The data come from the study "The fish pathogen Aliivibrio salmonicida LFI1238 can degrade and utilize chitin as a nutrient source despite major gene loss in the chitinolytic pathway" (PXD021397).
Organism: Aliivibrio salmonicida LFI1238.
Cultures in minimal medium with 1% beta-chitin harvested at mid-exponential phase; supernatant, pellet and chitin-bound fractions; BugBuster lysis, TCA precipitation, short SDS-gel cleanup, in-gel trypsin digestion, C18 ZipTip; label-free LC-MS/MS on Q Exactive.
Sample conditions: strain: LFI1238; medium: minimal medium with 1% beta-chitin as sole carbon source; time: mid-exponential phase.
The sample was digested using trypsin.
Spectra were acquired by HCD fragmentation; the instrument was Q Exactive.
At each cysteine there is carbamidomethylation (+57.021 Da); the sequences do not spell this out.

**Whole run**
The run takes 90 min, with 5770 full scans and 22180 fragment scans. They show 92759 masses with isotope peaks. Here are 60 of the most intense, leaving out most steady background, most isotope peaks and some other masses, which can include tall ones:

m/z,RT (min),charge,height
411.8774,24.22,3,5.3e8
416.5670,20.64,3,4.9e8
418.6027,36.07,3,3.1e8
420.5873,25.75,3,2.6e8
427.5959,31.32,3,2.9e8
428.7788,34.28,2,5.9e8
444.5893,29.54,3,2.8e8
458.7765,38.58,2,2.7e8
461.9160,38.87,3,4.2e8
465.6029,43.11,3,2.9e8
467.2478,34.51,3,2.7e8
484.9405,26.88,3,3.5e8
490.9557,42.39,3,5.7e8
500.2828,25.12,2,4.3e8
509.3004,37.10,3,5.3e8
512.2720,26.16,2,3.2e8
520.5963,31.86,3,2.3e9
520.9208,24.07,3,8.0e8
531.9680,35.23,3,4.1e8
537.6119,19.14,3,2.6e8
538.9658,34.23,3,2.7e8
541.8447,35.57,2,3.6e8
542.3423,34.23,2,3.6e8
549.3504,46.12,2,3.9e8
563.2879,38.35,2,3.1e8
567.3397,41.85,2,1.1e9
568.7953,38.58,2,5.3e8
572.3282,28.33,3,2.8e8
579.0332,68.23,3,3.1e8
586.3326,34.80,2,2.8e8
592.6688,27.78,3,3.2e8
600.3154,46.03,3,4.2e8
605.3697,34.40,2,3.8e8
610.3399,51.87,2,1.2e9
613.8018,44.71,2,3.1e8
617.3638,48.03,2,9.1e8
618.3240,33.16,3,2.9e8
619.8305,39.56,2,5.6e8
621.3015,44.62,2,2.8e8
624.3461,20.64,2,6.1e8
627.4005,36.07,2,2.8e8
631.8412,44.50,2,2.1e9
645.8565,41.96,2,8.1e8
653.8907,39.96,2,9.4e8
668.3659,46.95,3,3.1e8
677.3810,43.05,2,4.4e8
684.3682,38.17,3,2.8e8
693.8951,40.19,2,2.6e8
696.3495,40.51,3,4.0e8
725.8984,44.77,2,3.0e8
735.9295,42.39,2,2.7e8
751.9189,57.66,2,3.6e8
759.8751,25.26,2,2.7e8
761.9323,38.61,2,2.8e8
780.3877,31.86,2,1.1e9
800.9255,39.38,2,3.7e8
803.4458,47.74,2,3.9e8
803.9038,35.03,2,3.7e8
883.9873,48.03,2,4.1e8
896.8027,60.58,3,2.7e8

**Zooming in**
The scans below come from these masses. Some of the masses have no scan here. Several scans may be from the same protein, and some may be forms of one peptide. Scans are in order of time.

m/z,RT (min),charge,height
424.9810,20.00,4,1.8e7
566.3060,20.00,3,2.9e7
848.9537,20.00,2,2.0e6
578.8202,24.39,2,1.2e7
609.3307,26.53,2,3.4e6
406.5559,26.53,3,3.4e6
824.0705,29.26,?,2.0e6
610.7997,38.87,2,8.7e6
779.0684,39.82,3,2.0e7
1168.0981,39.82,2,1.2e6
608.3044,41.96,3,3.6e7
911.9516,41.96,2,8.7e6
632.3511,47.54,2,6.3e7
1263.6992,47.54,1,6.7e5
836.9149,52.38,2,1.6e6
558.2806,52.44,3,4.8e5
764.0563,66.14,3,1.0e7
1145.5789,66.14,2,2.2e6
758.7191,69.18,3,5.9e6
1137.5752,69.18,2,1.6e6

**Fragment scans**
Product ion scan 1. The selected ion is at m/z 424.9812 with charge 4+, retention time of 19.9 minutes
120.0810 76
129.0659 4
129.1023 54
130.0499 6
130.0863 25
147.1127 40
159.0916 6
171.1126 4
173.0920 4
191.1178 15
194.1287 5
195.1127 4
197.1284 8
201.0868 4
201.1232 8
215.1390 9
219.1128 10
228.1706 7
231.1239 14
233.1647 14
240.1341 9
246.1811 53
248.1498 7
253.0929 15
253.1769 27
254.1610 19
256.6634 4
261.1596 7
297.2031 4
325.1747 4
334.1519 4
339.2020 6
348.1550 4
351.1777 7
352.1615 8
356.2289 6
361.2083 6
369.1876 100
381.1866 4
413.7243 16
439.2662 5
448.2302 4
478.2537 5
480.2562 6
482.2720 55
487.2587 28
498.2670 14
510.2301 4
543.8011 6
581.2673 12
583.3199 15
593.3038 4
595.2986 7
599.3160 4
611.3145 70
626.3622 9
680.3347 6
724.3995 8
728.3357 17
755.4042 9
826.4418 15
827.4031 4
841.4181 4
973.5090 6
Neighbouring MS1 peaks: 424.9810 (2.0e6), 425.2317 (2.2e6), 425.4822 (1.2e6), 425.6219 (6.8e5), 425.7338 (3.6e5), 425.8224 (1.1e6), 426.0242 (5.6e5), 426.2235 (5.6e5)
Putative IDs:
* RPDLEIFAEKHDVK - secure
Protein: 3,4-dihydroxy-2-butanone 4-phosphate synthase (ribBA, B6EI98)
Assigned peaks: 120.08 F immonium | 129.10 y_1-H2O | 130.09 y_1-NH3 | 147.11 y_1 | 173.09 internal AE-CO | 191.12 internal FA-CO | 201.09 internal AE | 219.11 internal FA | 228.17 y_2-H2O | 233.16 internal IF-CO | 246.18 y_2 | 253.09 internal HD | 254.16 b_2 | 261.16 internal IF | 325.17 y_8+++ | 348.16 internal FAE | 351.18 b_3-H2O | 352.16 b_3-NH3 | 361.21 y_3 | 369.19 b_3 | 381.19 internal KHD | 413.72 y_7++ | 478.25 y_8-H2O++ | 480.26 y_4-H2O | 482.27 b_4 | 487.26 y_8++ | 498.27 y_4 | 510.23 internal EKHD | 543.80 y_9++ | 583.32 a_5 | 593.30 b_5-H2O | 599.32 y_10-H2O++ | 611.31 b_5 | 626.36 y_5 | 724.40 b_6 | 755.40 y_6 | 826.44 y_7 | 973.51 y_8

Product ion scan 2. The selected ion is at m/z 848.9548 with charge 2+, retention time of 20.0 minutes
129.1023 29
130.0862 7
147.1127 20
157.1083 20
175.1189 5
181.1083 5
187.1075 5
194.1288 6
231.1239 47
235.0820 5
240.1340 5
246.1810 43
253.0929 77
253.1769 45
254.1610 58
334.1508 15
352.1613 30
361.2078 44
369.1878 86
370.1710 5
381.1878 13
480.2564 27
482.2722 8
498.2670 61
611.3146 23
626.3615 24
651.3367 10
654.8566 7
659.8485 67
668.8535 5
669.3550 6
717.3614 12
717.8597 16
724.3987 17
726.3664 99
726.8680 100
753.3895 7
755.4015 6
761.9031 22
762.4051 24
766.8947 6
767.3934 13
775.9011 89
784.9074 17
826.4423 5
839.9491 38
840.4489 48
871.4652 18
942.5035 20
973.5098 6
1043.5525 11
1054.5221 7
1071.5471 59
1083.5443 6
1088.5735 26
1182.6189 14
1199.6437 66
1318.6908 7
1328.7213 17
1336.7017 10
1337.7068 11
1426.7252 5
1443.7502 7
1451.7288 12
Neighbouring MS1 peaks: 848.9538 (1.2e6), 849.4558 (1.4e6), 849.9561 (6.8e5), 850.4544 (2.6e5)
Same neutral mass as scan 1, in a different charge state and at about the same time. Recurring here: that scan's y_1, y_2, y_3, y_4, y_5, y_6, y_7 and y_8.
Putative IDs:
* RPDLEIFAEKHDVK - secure
Protein: 3,4-dihydroxy-2-butanone 4-phosphate synthase (ribBA, B6EI98)
Assigned peaks: 129.10 y_1-H2O | 130.09 y_1-NH3 | 147.11 y_1 | 246.18 y_2 | 253.09 internal HD | 254.16 b_2 | 352.16 b_3-NH3 | 361.21 y_3 | 369.19 b_3 | 381.19 internal KHD | 480.26 y_4-H2O | 482.27 b_4 | 498.27 y_4 | 611.31 b_5 | 626.36 y_5 | 659.85 b_11-H2O++ | 668.85 b_11++ | 669.36 b_11++ iso1 | 717.36 b_12-H2O++ | 717.86 b_12-NH3++ | 724.40 b_6 | 726.37 b_12++ | 726.87 b_12++ iso1 | 755.40 y_6 | 761.90 y_13-H2O++ | 762.41 y_13-H2O++ iso1 | 766.89 b_13-H2O++ | 767.39 b_13-NH3++ | 775.90 b_13++ | 826.44 y_7 | 839.95 precursor-H2O++ | 840.45 precursor-NH3++ | 871.47 b_7 | 942.50 b_8 | 973.51 y_8 | 1043.55 a_9 | 1054.52 b_9-NH3 | 1071.55 b_9 | 1182.62 b_10-NH3 | 1199.64 b_10 | 1318.69 b_11-H2O | 1328.72 y_11 | 1336.70 b_11 | 1337.71 b_11 iso1 | 1426.73 y_12-NH3 | 1443.75 y_12 | 1451.73 b_12

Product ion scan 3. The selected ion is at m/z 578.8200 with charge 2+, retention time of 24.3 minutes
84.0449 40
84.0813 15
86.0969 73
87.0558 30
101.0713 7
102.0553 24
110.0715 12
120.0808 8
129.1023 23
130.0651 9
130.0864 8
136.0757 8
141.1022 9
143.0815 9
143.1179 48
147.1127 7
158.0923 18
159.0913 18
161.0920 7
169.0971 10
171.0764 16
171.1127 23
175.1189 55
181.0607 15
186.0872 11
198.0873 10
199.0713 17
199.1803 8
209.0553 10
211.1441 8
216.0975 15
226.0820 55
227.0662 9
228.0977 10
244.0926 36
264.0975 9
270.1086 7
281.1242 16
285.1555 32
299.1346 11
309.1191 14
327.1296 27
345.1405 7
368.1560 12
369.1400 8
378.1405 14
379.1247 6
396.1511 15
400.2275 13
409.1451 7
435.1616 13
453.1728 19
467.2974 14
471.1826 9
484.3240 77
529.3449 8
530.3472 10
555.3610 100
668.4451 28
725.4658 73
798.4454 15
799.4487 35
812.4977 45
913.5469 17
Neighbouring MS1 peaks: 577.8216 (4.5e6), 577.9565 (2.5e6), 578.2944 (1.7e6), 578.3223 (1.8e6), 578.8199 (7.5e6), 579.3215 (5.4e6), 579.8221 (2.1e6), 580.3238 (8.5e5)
Putative IDs:
* ENTSGIAPLVR - secure
Protein: 3,4-dihydroxy-2-butanone 4-phosphate synthase (ribBA, B6EI98)
Assigned peaks: 84.04 E-H2O immonium | 86.10 L/I immonium | 87.06 N immonium | 102.06 a_1 | 141.10 internal AP-CO | 143.12 internal GI-CO | 158.09 y_1-NH3 | 169.10 internal AP | 171.11 internal GI | 175.12 y_1 | 211.14 internal PL | 216.10 a_2 | 226.08 b_2-H2O | 227.07 b_2-NH3 | 244.09 b_2 | 327.13 b_3-H2O | 345.14 b_3 | 467.30 y_4-NH3 | 471.18 b_5-H2O | 484.32 y_4 | 555.36 y_5 | 668.45 y_6 | 725.47 y_7 | 812.50 y_8 | 913.55 y_9

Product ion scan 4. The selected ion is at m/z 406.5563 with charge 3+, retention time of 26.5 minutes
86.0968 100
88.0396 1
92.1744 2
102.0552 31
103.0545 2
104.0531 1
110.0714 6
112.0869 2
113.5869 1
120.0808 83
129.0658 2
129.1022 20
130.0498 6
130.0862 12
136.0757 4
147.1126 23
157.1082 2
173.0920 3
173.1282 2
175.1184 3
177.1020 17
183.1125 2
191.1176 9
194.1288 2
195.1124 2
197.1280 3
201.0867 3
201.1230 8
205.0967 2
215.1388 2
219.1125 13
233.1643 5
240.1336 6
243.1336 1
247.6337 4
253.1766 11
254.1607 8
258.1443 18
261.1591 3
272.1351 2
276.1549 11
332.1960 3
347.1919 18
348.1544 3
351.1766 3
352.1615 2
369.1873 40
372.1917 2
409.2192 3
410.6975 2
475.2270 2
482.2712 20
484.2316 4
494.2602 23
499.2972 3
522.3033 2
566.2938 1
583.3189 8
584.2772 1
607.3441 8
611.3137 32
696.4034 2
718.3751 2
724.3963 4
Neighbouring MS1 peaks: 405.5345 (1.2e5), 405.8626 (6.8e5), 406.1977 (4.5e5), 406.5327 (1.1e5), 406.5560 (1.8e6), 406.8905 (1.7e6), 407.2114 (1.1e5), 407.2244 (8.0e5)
Compared with scan 2, the neutral mass is about 479.25 Da lighter. The peaks in common include scan 2's b_2, b_3, b_4, b_5, b_6 and y_1. Shifted by that mass: scan 2's y_6 to 276.15 (y_2 here), y_7 to 347.19 (y_3 here), y_8 to 494.26 (y_4 here).
Putative IDs:
* RPDLEIFAEK - secure
Protein: 3,4-dihydroxy-2-butanone 4-phosphate synthase (ribBA, B6EI98)
Assigned peaks: 86.10 L/I immonium | 88.04 D immonium | 102.06 E immonium | 112.09 R-NH3 immonium | 120.08 F immonium | 129.10 y_1-H2O | 130.09 y_1-NH3 | 147.11 y_1 | 173.09 internal AE-CO | 191.12 internal FA-CO | 201.09 internal AE | 215.14 internal LE-CO | 219.11 internal FA | 233.16 internal IF-CO | 243.13 internal LE | 247.63 y_4++ | 254.16 b_2 | 258.14 y_2-H2O | 261.16 internal IF | 276.15 y_2 | 332.20 internal IFA | 347.19 y_3 | 348.15 internal FAE | 351.18 b_3-H2O | 352.16 b_3-NH3 | 369.19 b_3 | 482.27 b_4 | 494.26 y_4 | 583.32 a_5 | 607.34 y_5 | 611.31 b_5 | 696.40 a_6 | 718.38 y_6-H2O | 724.40 b_6

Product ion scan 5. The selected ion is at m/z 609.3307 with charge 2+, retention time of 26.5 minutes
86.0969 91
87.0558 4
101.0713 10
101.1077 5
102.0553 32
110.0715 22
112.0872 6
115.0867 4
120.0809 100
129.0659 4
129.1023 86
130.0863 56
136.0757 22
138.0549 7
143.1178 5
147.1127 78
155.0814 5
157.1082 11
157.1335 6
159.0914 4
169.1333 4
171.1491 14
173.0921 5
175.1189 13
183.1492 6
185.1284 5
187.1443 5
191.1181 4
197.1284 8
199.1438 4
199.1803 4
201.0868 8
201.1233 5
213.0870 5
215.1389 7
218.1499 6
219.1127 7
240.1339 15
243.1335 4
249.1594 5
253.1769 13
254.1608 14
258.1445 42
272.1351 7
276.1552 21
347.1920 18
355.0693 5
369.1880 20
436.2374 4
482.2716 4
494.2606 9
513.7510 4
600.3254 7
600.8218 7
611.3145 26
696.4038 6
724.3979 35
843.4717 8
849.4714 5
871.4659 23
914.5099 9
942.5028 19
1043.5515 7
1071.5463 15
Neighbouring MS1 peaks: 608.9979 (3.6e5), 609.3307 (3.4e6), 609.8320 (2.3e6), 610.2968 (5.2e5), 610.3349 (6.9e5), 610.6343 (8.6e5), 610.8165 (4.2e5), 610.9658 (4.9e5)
Same neutral mass as scan 4, in a different charge state and at about the same time. Recurring here: that scan's b_3, b_4, b_5, b_6, y_1, y_2, y_3 and y_4.
Putative IDs:
* RPDLEIFAEK - secure
Protein: 3,4-dihydroxy-2-butanone 4-phosphate synthase (ribBA, B6EI98)
Assigned peaks: 86.10 L/I immonium | 101.11 K immonium | 102.06 E immonium | 112.09 R-NH3 immonium | 120.08 F immonium | 129.10 y_1-H2O | 130.09 y_1-NH3 | 147.11 y_1 | 173.09 internal AE-CO | 191.12 internal FA-CO | 201.09 internal AE | 213.09 internal PD | 215.14 internal LE-CO | 219.11 internal FA | 243.13 internal LE | 254.16 b_2 | 258.14 y_2-H2O | 276.16 y_2 | 347.19 y_3 | 369.19 b_3 | 436.24 b_7++ | 482.27 b_4 | 494.26 y_4 | 600.33 precursor-H2O++ | 600.82 precursor-NH3++ | 611.31 b_5 | 696.40 a_6 | 724.40 b_6 | 843.47 a_7 | 849.47 y_7 | 871.47 b_7 | 914.51 a_8 | 942.50 b_8 | 1043.55 a_9 | 1071.55 b_9

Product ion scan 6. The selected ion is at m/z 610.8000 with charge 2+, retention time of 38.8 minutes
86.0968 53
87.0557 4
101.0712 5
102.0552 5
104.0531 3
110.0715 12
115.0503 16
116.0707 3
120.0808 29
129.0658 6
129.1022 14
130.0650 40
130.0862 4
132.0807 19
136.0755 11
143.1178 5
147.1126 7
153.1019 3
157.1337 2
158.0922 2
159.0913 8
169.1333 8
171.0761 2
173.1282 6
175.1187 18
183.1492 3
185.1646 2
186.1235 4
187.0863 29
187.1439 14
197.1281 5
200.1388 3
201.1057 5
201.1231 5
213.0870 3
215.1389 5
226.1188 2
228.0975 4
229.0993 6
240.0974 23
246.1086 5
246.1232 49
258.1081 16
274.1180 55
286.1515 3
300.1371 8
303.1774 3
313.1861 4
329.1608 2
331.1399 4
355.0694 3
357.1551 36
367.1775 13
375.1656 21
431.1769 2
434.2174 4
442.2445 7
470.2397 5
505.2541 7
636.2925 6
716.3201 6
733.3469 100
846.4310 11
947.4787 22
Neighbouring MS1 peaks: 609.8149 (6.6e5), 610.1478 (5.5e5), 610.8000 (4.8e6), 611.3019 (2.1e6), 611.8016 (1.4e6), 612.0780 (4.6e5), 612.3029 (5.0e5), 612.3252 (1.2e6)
Putative IDs:
* SWTLPMAMQR - secure
Protein: 3,4-dihydroxy-2-butanone 4-phosphate synthase (ribBA, B6EI98)
Assigned peaks: 86.10 L/I immonium | 101.07 Q immonium | 104.05 M immonium | 158.09 y_1-NH3 | 159.09 W immonium | 175.12 y_1 | 187.14 internal TL-CO | 197.13 internal TL-H2O | 201.11 internal PM-CO | 215.14 internal TL | 229.10 internal PM | 246.12 a_2 | 274.12 b_2 | 286.15 y_2-NH3 | 300.14 internal PMA | 303.18 y_2 | 357.16 b_3-H2O | 367.18 y_6++ | 375.17 b_3 | 431.18 internal PMAM | 434.22 y_3 | 470.24 b_4-H2O | 505.25 y_4 | 636.29 y_5 | 716.32 y_6-NH3 | 733.35 y_6 | 846.43 y_7 | 947.48 y_8

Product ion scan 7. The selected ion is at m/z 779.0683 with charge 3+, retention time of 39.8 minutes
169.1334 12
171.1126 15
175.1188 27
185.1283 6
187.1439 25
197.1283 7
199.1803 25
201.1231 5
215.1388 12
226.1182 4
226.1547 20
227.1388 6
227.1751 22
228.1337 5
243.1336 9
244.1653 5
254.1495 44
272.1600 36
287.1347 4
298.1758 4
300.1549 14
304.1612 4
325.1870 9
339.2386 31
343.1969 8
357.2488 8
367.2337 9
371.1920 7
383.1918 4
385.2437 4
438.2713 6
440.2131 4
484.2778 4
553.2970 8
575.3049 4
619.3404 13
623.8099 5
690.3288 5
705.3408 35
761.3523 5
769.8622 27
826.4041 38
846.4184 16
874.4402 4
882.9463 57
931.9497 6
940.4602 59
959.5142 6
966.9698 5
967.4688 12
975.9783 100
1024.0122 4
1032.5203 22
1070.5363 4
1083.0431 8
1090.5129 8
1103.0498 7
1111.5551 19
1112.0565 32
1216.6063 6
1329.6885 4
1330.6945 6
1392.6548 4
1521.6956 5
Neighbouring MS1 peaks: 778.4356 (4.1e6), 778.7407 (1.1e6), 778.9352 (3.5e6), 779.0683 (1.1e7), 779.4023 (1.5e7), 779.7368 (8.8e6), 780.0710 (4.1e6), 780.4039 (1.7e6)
Putative IDs:
* LGTIADLIEYRNNNETTIER - secure
Protein: 3,4-dihydroxy-2-butanone 4-phosphate synthase (ribBA, B6EI98)
Assigned peaks: 171.11 b_2 | 175.12 y_1 | 185.13 internal IA | 187.14 internal TI-CO | 197.13 internal TI-H2O | 199.18 internal LI-CO | 215.14 internal TI | 227.18 internal LI | 243.13 internal IE | 244.17 a_3 | 254.15 b_3-H2O | 272.16 b_3 | 287.13 y_2-NH3 | 300.15 internal IAD | 304.16 y_2 | 343.20 internal GTIA | 357.25 a_4 | 367.23 b_4-H2O | 385.24 b_4 | 438.27 b_5-H2O | 553.30 b_6-H2O | 619.34 y_5 | 623.81 y_10++ | 705.34 y_11++ | 761.35 y_12-NH3++ | 769.86 y_12++ | 826.40 y_13++ | 874.44 y_14-NH3++ | 882.95 y_14++ | 931.95 y_15-NH3++ | 940.46 y_15++ | 966.97 y_16-H2O++ | 967.47 y_16-NH3++ | 975.98 y_16++ | 1024.01 y_17-NH3++ | 1032.52 y_17++ | 1083.04 y_18++ | 1090.51 y_9 | 1103.05 y_19-NH3++ | 1111.56 y_19++ | 1112.06 y_19++ iso1 | 1392.65 y_11-NH3 | 1521.70 y_12-NH3

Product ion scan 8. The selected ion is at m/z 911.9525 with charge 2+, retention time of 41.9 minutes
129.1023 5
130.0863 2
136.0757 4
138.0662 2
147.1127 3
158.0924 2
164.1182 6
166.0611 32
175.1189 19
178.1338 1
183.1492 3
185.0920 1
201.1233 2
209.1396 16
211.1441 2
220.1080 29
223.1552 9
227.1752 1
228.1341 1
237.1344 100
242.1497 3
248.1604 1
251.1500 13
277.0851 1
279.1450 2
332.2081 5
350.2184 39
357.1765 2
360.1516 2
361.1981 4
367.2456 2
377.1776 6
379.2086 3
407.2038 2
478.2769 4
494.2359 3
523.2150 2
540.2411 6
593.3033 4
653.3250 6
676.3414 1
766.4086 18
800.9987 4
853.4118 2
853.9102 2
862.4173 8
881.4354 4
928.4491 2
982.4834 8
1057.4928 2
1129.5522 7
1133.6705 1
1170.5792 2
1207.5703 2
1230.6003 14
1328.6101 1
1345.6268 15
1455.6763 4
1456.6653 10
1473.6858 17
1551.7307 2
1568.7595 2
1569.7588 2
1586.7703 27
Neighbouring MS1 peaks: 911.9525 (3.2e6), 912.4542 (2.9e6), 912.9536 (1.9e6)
Putative IDs:
* VHLQDTFTDILYSDR - secure
Protein: 3,4-dihydroxy-2-butanone 4-phosphate synthase (ribBA, B6EI98)
Assigned peaks: 136.08 Y immonium | 158.09 y_1-NH3 | 175.12 y_1 | 209.14 a_2 | 223.16 internal HL-CO | 227.18 internal IL | 237.13 b_2 | 242.15 internal LQ | 251.15 internal HL | 332.21 b_3-H2O | 350.22 b_3 | 357.18 internal LQD | 360.15 y_3-NH3 | 377.18 y_3 | 379.21 internal HLQ | 478.28 b_4 | 494.24 internal HLQD | 523.22 y_4-NH3 | 540.24 y_4 | 593.30 b_5 | 653.33 y_5 | 676.34 b_6-H2O | 766.41 y_6 | 853.41 y_14-H2O++ | 853.91 y_14-NH3++ | 862.42 y_14++ | 881.44 y_7 | 982.48 y_8 | 1057.49 b_9 | 1129.55 y_9 | 1170.58 b_10 | 1230.60 y_10 | 1328.61 y_11-NH3 | 1345.63 y_11 | 1455.68 y_12-H2O | 1456.67 y_12-NH3 | 1473.69 y_12 | 1568.76 y_13-H2O | 1569.76 y_13-H2O iso1 | 1586.77 y_13

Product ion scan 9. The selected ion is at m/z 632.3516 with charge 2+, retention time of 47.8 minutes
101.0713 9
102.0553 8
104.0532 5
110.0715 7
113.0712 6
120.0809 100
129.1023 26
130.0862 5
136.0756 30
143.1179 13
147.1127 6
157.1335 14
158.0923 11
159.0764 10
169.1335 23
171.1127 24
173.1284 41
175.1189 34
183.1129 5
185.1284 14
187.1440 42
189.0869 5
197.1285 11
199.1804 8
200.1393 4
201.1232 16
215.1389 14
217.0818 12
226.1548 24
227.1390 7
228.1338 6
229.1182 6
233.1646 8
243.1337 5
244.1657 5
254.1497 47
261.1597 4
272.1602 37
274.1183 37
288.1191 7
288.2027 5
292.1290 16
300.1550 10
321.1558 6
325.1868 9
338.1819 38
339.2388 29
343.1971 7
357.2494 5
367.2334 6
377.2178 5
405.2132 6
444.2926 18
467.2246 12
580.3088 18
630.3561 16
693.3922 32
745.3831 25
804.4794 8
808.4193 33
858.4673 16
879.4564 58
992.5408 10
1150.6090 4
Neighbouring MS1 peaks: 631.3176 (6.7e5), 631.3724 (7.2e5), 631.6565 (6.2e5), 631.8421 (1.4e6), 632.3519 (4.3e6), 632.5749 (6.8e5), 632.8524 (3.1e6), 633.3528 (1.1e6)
Compared with scan 7, the neutral mass is about 1071.49 Da lighter. Shared peaks include scan 7's b_2, b_3 and y_1.
Putative IDs:
* LGTIADLIEYR - secure
Protein: 3,4-dihydroxy-2-butanone 4-phosphate synthase (ribBA, B6EI98)
Assigned peaks: 102.06 E immonium | 136.08 Y immonium | 143.12 a_2 | 158.09 y_1-NH3 | 171.11 b_2 | 175.12 y_1 | 244.17 a_3 | 254.15 b_3-H2O | 272.16 b_3 | 300.16 internal IAD | 321.16 y_2-NH3 | 338.18 y_2 | 343.20 internal GTIA | 367.23 b_4-H2O | 467.22 y_3 | 580.31 y_4 | 693.39 y_5 | 808.42 y_6 | 879.46 y_7 | 992.54 y_8 | 1150.61 y_10

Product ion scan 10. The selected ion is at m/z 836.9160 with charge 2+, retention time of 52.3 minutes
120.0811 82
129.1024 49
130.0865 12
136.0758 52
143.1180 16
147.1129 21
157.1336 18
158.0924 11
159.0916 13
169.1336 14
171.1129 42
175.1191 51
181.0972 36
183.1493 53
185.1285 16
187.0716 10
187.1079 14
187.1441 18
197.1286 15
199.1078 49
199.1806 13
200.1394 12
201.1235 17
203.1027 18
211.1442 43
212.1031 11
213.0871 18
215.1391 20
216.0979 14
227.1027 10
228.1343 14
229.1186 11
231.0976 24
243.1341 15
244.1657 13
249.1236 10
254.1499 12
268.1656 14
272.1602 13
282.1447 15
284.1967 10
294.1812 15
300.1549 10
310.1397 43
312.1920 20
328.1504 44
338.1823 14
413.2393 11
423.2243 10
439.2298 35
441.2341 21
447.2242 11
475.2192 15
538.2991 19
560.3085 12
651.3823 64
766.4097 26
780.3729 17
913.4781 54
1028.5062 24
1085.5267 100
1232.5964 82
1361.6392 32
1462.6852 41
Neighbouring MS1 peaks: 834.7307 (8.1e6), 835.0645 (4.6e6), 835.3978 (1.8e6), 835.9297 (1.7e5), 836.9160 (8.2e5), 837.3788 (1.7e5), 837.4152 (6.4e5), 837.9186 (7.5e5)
Putative IDs:
* LPTEFGDFDLVTYR - secure
Protein: 3,4-dihydroxy-2-butanone 4-phosphate synthase (ribBA, B6EI98)
Assigned peaks: 120.08 F immonium | 136.08 Y immonium | 158.09 y_1-NH3 | 171.11 internal PT-CO | 175.12 y_1 | 181.10 internal PT-H2O | 183.15 a_2 | 199.11 internal PT | 201.12 internal VT | 203.10 internal TE-CO | 211.14 b_2 | 213.09 internal TE-H2O | 229.12 internal DL | 231.10 internal TE | 284.20 a_3 | 294.18 b_3-H2O | 310.14 internal PTE-H2O | 312.19 b_3 | 328.15 internal PTE | 338.18 y_2 | 413.24 a_4 | 423.22 b_4-H2O | 439.23 y_3 | 441.23 b_4 | 475.22 internal PTEF | 538.30 y_4 | 651.38 y_5 | 766.41 y_6 | 780.37 y_13++ | 913.48 y_7 | 1028.51 y_8 | 1085.53 y_9 | 1232.60 y_10 | 1361.64 y_11 | 1462.69 y_12

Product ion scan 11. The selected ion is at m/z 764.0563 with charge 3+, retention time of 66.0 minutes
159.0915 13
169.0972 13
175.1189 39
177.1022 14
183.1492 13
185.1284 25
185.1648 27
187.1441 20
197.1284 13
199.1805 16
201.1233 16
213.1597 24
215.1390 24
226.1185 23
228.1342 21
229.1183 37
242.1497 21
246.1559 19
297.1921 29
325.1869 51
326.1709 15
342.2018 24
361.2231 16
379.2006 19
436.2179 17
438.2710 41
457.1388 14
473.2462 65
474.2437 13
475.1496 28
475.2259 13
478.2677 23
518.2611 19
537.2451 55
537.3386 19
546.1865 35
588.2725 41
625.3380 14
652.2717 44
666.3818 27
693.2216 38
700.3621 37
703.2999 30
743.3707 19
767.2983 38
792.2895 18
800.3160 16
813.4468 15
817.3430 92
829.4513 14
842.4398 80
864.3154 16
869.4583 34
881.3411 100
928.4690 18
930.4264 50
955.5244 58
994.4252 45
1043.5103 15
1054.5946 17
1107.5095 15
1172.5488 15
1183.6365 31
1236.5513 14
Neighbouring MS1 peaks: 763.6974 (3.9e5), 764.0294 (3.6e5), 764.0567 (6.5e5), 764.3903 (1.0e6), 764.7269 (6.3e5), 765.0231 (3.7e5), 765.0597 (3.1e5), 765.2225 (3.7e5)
Putative IDs:
* LAGFEPAGVIVEILNDDGSM(+15.99)AR - probable
Protein: 3,4-dihydroxy-2-butanone 4-phosphate synthase (ribBA, B6EI98)
Assigned peaks: 175.12 y_1 | 185.13 b_2 | 226.12 internal PAG | 228.13 internal AGV | 242.15 b_3 | 246.16 y_2 | 325.19 internal PAGV | 342.20 internal IVE | 438.27 internal PAGVI | 473.25 y_5-CH4SO | 518.26 b_5 | 537.25 y_5 | 537.34 internal PAGVIV | 588.27 y_6-CH4SO | 652.27 y_6 | 703.30 y_7-CH4SO | 743.37 b_8 | 767.30 y_7 | 817.34 y_8-CH4SO | 842.44 b_9 | 864.32 y_8-NH3 | 881.34 y_8 | 930.43 y_9-CH4SO | 955.52 b_10 | 994.43 y_9 | 1043.51 y_10-CH4SO | 1054.59 b_11 | 1107.51 y_10 | 1172.55 y_11-CH4SO | 1183.64 b_12 | 1236.55 y_11

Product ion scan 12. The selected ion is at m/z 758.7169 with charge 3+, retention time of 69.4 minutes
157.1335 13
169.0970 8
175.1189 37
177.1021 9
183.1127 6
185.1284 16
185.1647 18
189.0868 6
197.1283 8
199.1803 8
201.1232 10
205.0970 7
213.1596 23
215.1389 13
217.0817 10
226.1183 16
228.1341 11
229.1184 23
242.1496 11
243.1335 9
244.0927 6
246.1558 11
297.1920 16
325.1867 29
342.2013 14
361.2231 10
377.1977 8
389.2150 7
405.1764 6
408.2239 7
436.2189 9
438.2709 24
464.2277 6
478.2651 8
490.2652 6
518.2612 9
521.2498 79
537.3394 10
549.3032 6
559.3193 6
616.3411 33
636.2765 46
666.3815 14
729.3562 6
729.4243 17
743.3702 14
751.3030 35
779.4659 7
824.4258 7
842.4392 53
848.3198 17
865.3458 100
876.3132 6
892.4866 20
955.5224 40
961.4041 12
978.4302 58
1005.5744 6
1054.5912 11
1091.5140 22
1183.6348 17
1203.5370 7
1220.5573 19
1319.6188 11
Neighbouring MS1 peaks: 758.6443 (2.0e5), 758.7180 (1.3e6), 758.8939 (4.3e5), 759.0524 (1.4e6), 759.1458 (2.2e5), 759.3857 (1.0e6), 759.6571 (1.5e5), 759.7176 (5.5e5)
Against scan 11, this peptide measures about 16.02 Da lighter. Shared peaks include that scan's b_5, b_8, b_9, b_10, b_11, b_12, y_1 and y_2. Shifted by that mass: scan 11's y_10 to 1091.51, y_11 to 1220.56.
Putative IDs:
* LAGFEPAGVIVEILNDDGSMAR - secure
Protein: 3,4-dihydroxy-2-butanone 4-phosphate synthase (ribBA, B6EI98)
Assigned peaks: 157.13 a_2 | 169.10 internal PA | 175.12 y_1 | 177.10 internal GF-CO | 185.13 b_2 | 185.16 internal VI-CO | 201.12 internal VE-CO | 205.10 internal GF | 213.16 internal VI | 215.14 internal EI-CO | 226.12 internal PAG | 228.13 internal LN | 229.12 internal VE | 242.15 b_3 | 243.13 internal EI | 246.16 y_2 | 325.19 internal PAGV | 342.20 internal IVE | 361.22 a_4 | 377.20 y_3 | 389.22 b_4 | 405.18 internal AGFE | 438.27 internal PAGVI | 464.23 y_4 | 490.27 a_5 | 518.26 b_5 | 521.25 y_5 | 537.34 internal PAGVIV | 636.28 y_6 | 743.37 b_8 | 751.30 y_7 | 824.43 b_9-H2O | 842.44 b_9 | 848.32 y_8-NH3 | 865.35 y_8 | 955.52 b_10 | 961.40 y_9-NH3 | 978.43 y_9 | 1054.59 b_11 | 1091.51 y_10 | 1183.63 b_12 | 1203.54 y_11-NH3 | 1220.56 y_11 | 1319.62 y_12

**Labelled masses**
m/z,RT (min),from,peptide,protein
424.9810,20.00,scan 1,RPDLEIFAEKHDVK,ribBA
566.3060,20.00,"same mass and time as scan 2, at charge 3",RPDLEIFAEKHDVK,ribBA
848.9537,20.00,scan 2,RPDLEIFAEKHDVK,ribBA
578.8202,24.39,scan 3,ENTSGIAPLVR,ribBA
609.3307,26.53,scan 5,RPDLEIFAEK,ribBA
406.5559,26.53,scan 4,RPDLEIFAEK,ribBA
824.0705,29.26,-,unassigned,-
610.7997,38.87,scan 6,SWTLPMAMQR,ribBA
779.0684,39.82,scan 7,LGTIADLIEYRNNNETTIER,ribBA
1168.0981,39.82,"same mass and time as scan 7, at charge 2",LGTIADLIEYRNNNETTIER,ribBA
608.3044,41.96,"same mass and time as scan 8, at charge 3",VHLQDTFTDILYSDR,ribBA
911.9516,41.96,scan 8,VHLQDTFTDILYSDR,ribBA
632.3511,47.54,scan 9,LGTIADLIEYR,ribBA
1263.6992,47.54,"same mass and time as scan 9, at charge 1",LGTIADLIEYR,ribBA
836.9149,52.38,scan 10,LPTEFGDFDLVTYR,ribBA
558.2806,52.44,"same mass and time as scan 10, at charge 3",LPTEFGDFDLVTYR,ribBA
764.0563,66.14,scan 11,LAGFEPAGVIVEILNDDGSM(+15.99)AR,ribBA
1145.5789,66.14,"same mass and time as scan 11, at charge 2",LAGFEPAGVIVEILNDDGSM(+15.99)AR,ribBA
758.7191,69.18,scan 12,LAGFEPAGVIVEILNDDGSMAR,ribBA
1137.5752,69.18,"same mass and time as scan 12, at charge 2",LAGFEPAGVIVEILNDDGSMAR,ribBA

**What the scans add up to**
- Scans 1, 2, 3, 4, 5, 6, 7, 8, 9, 10, 11 and 12: 9 peptides of 3,4-dihydroxy-2-butanone 4-phosphate synthase (ribBA, B6EI98). These scans cover residues 153-208, 214-227, 241-266 and 271-280 of its 369 residues.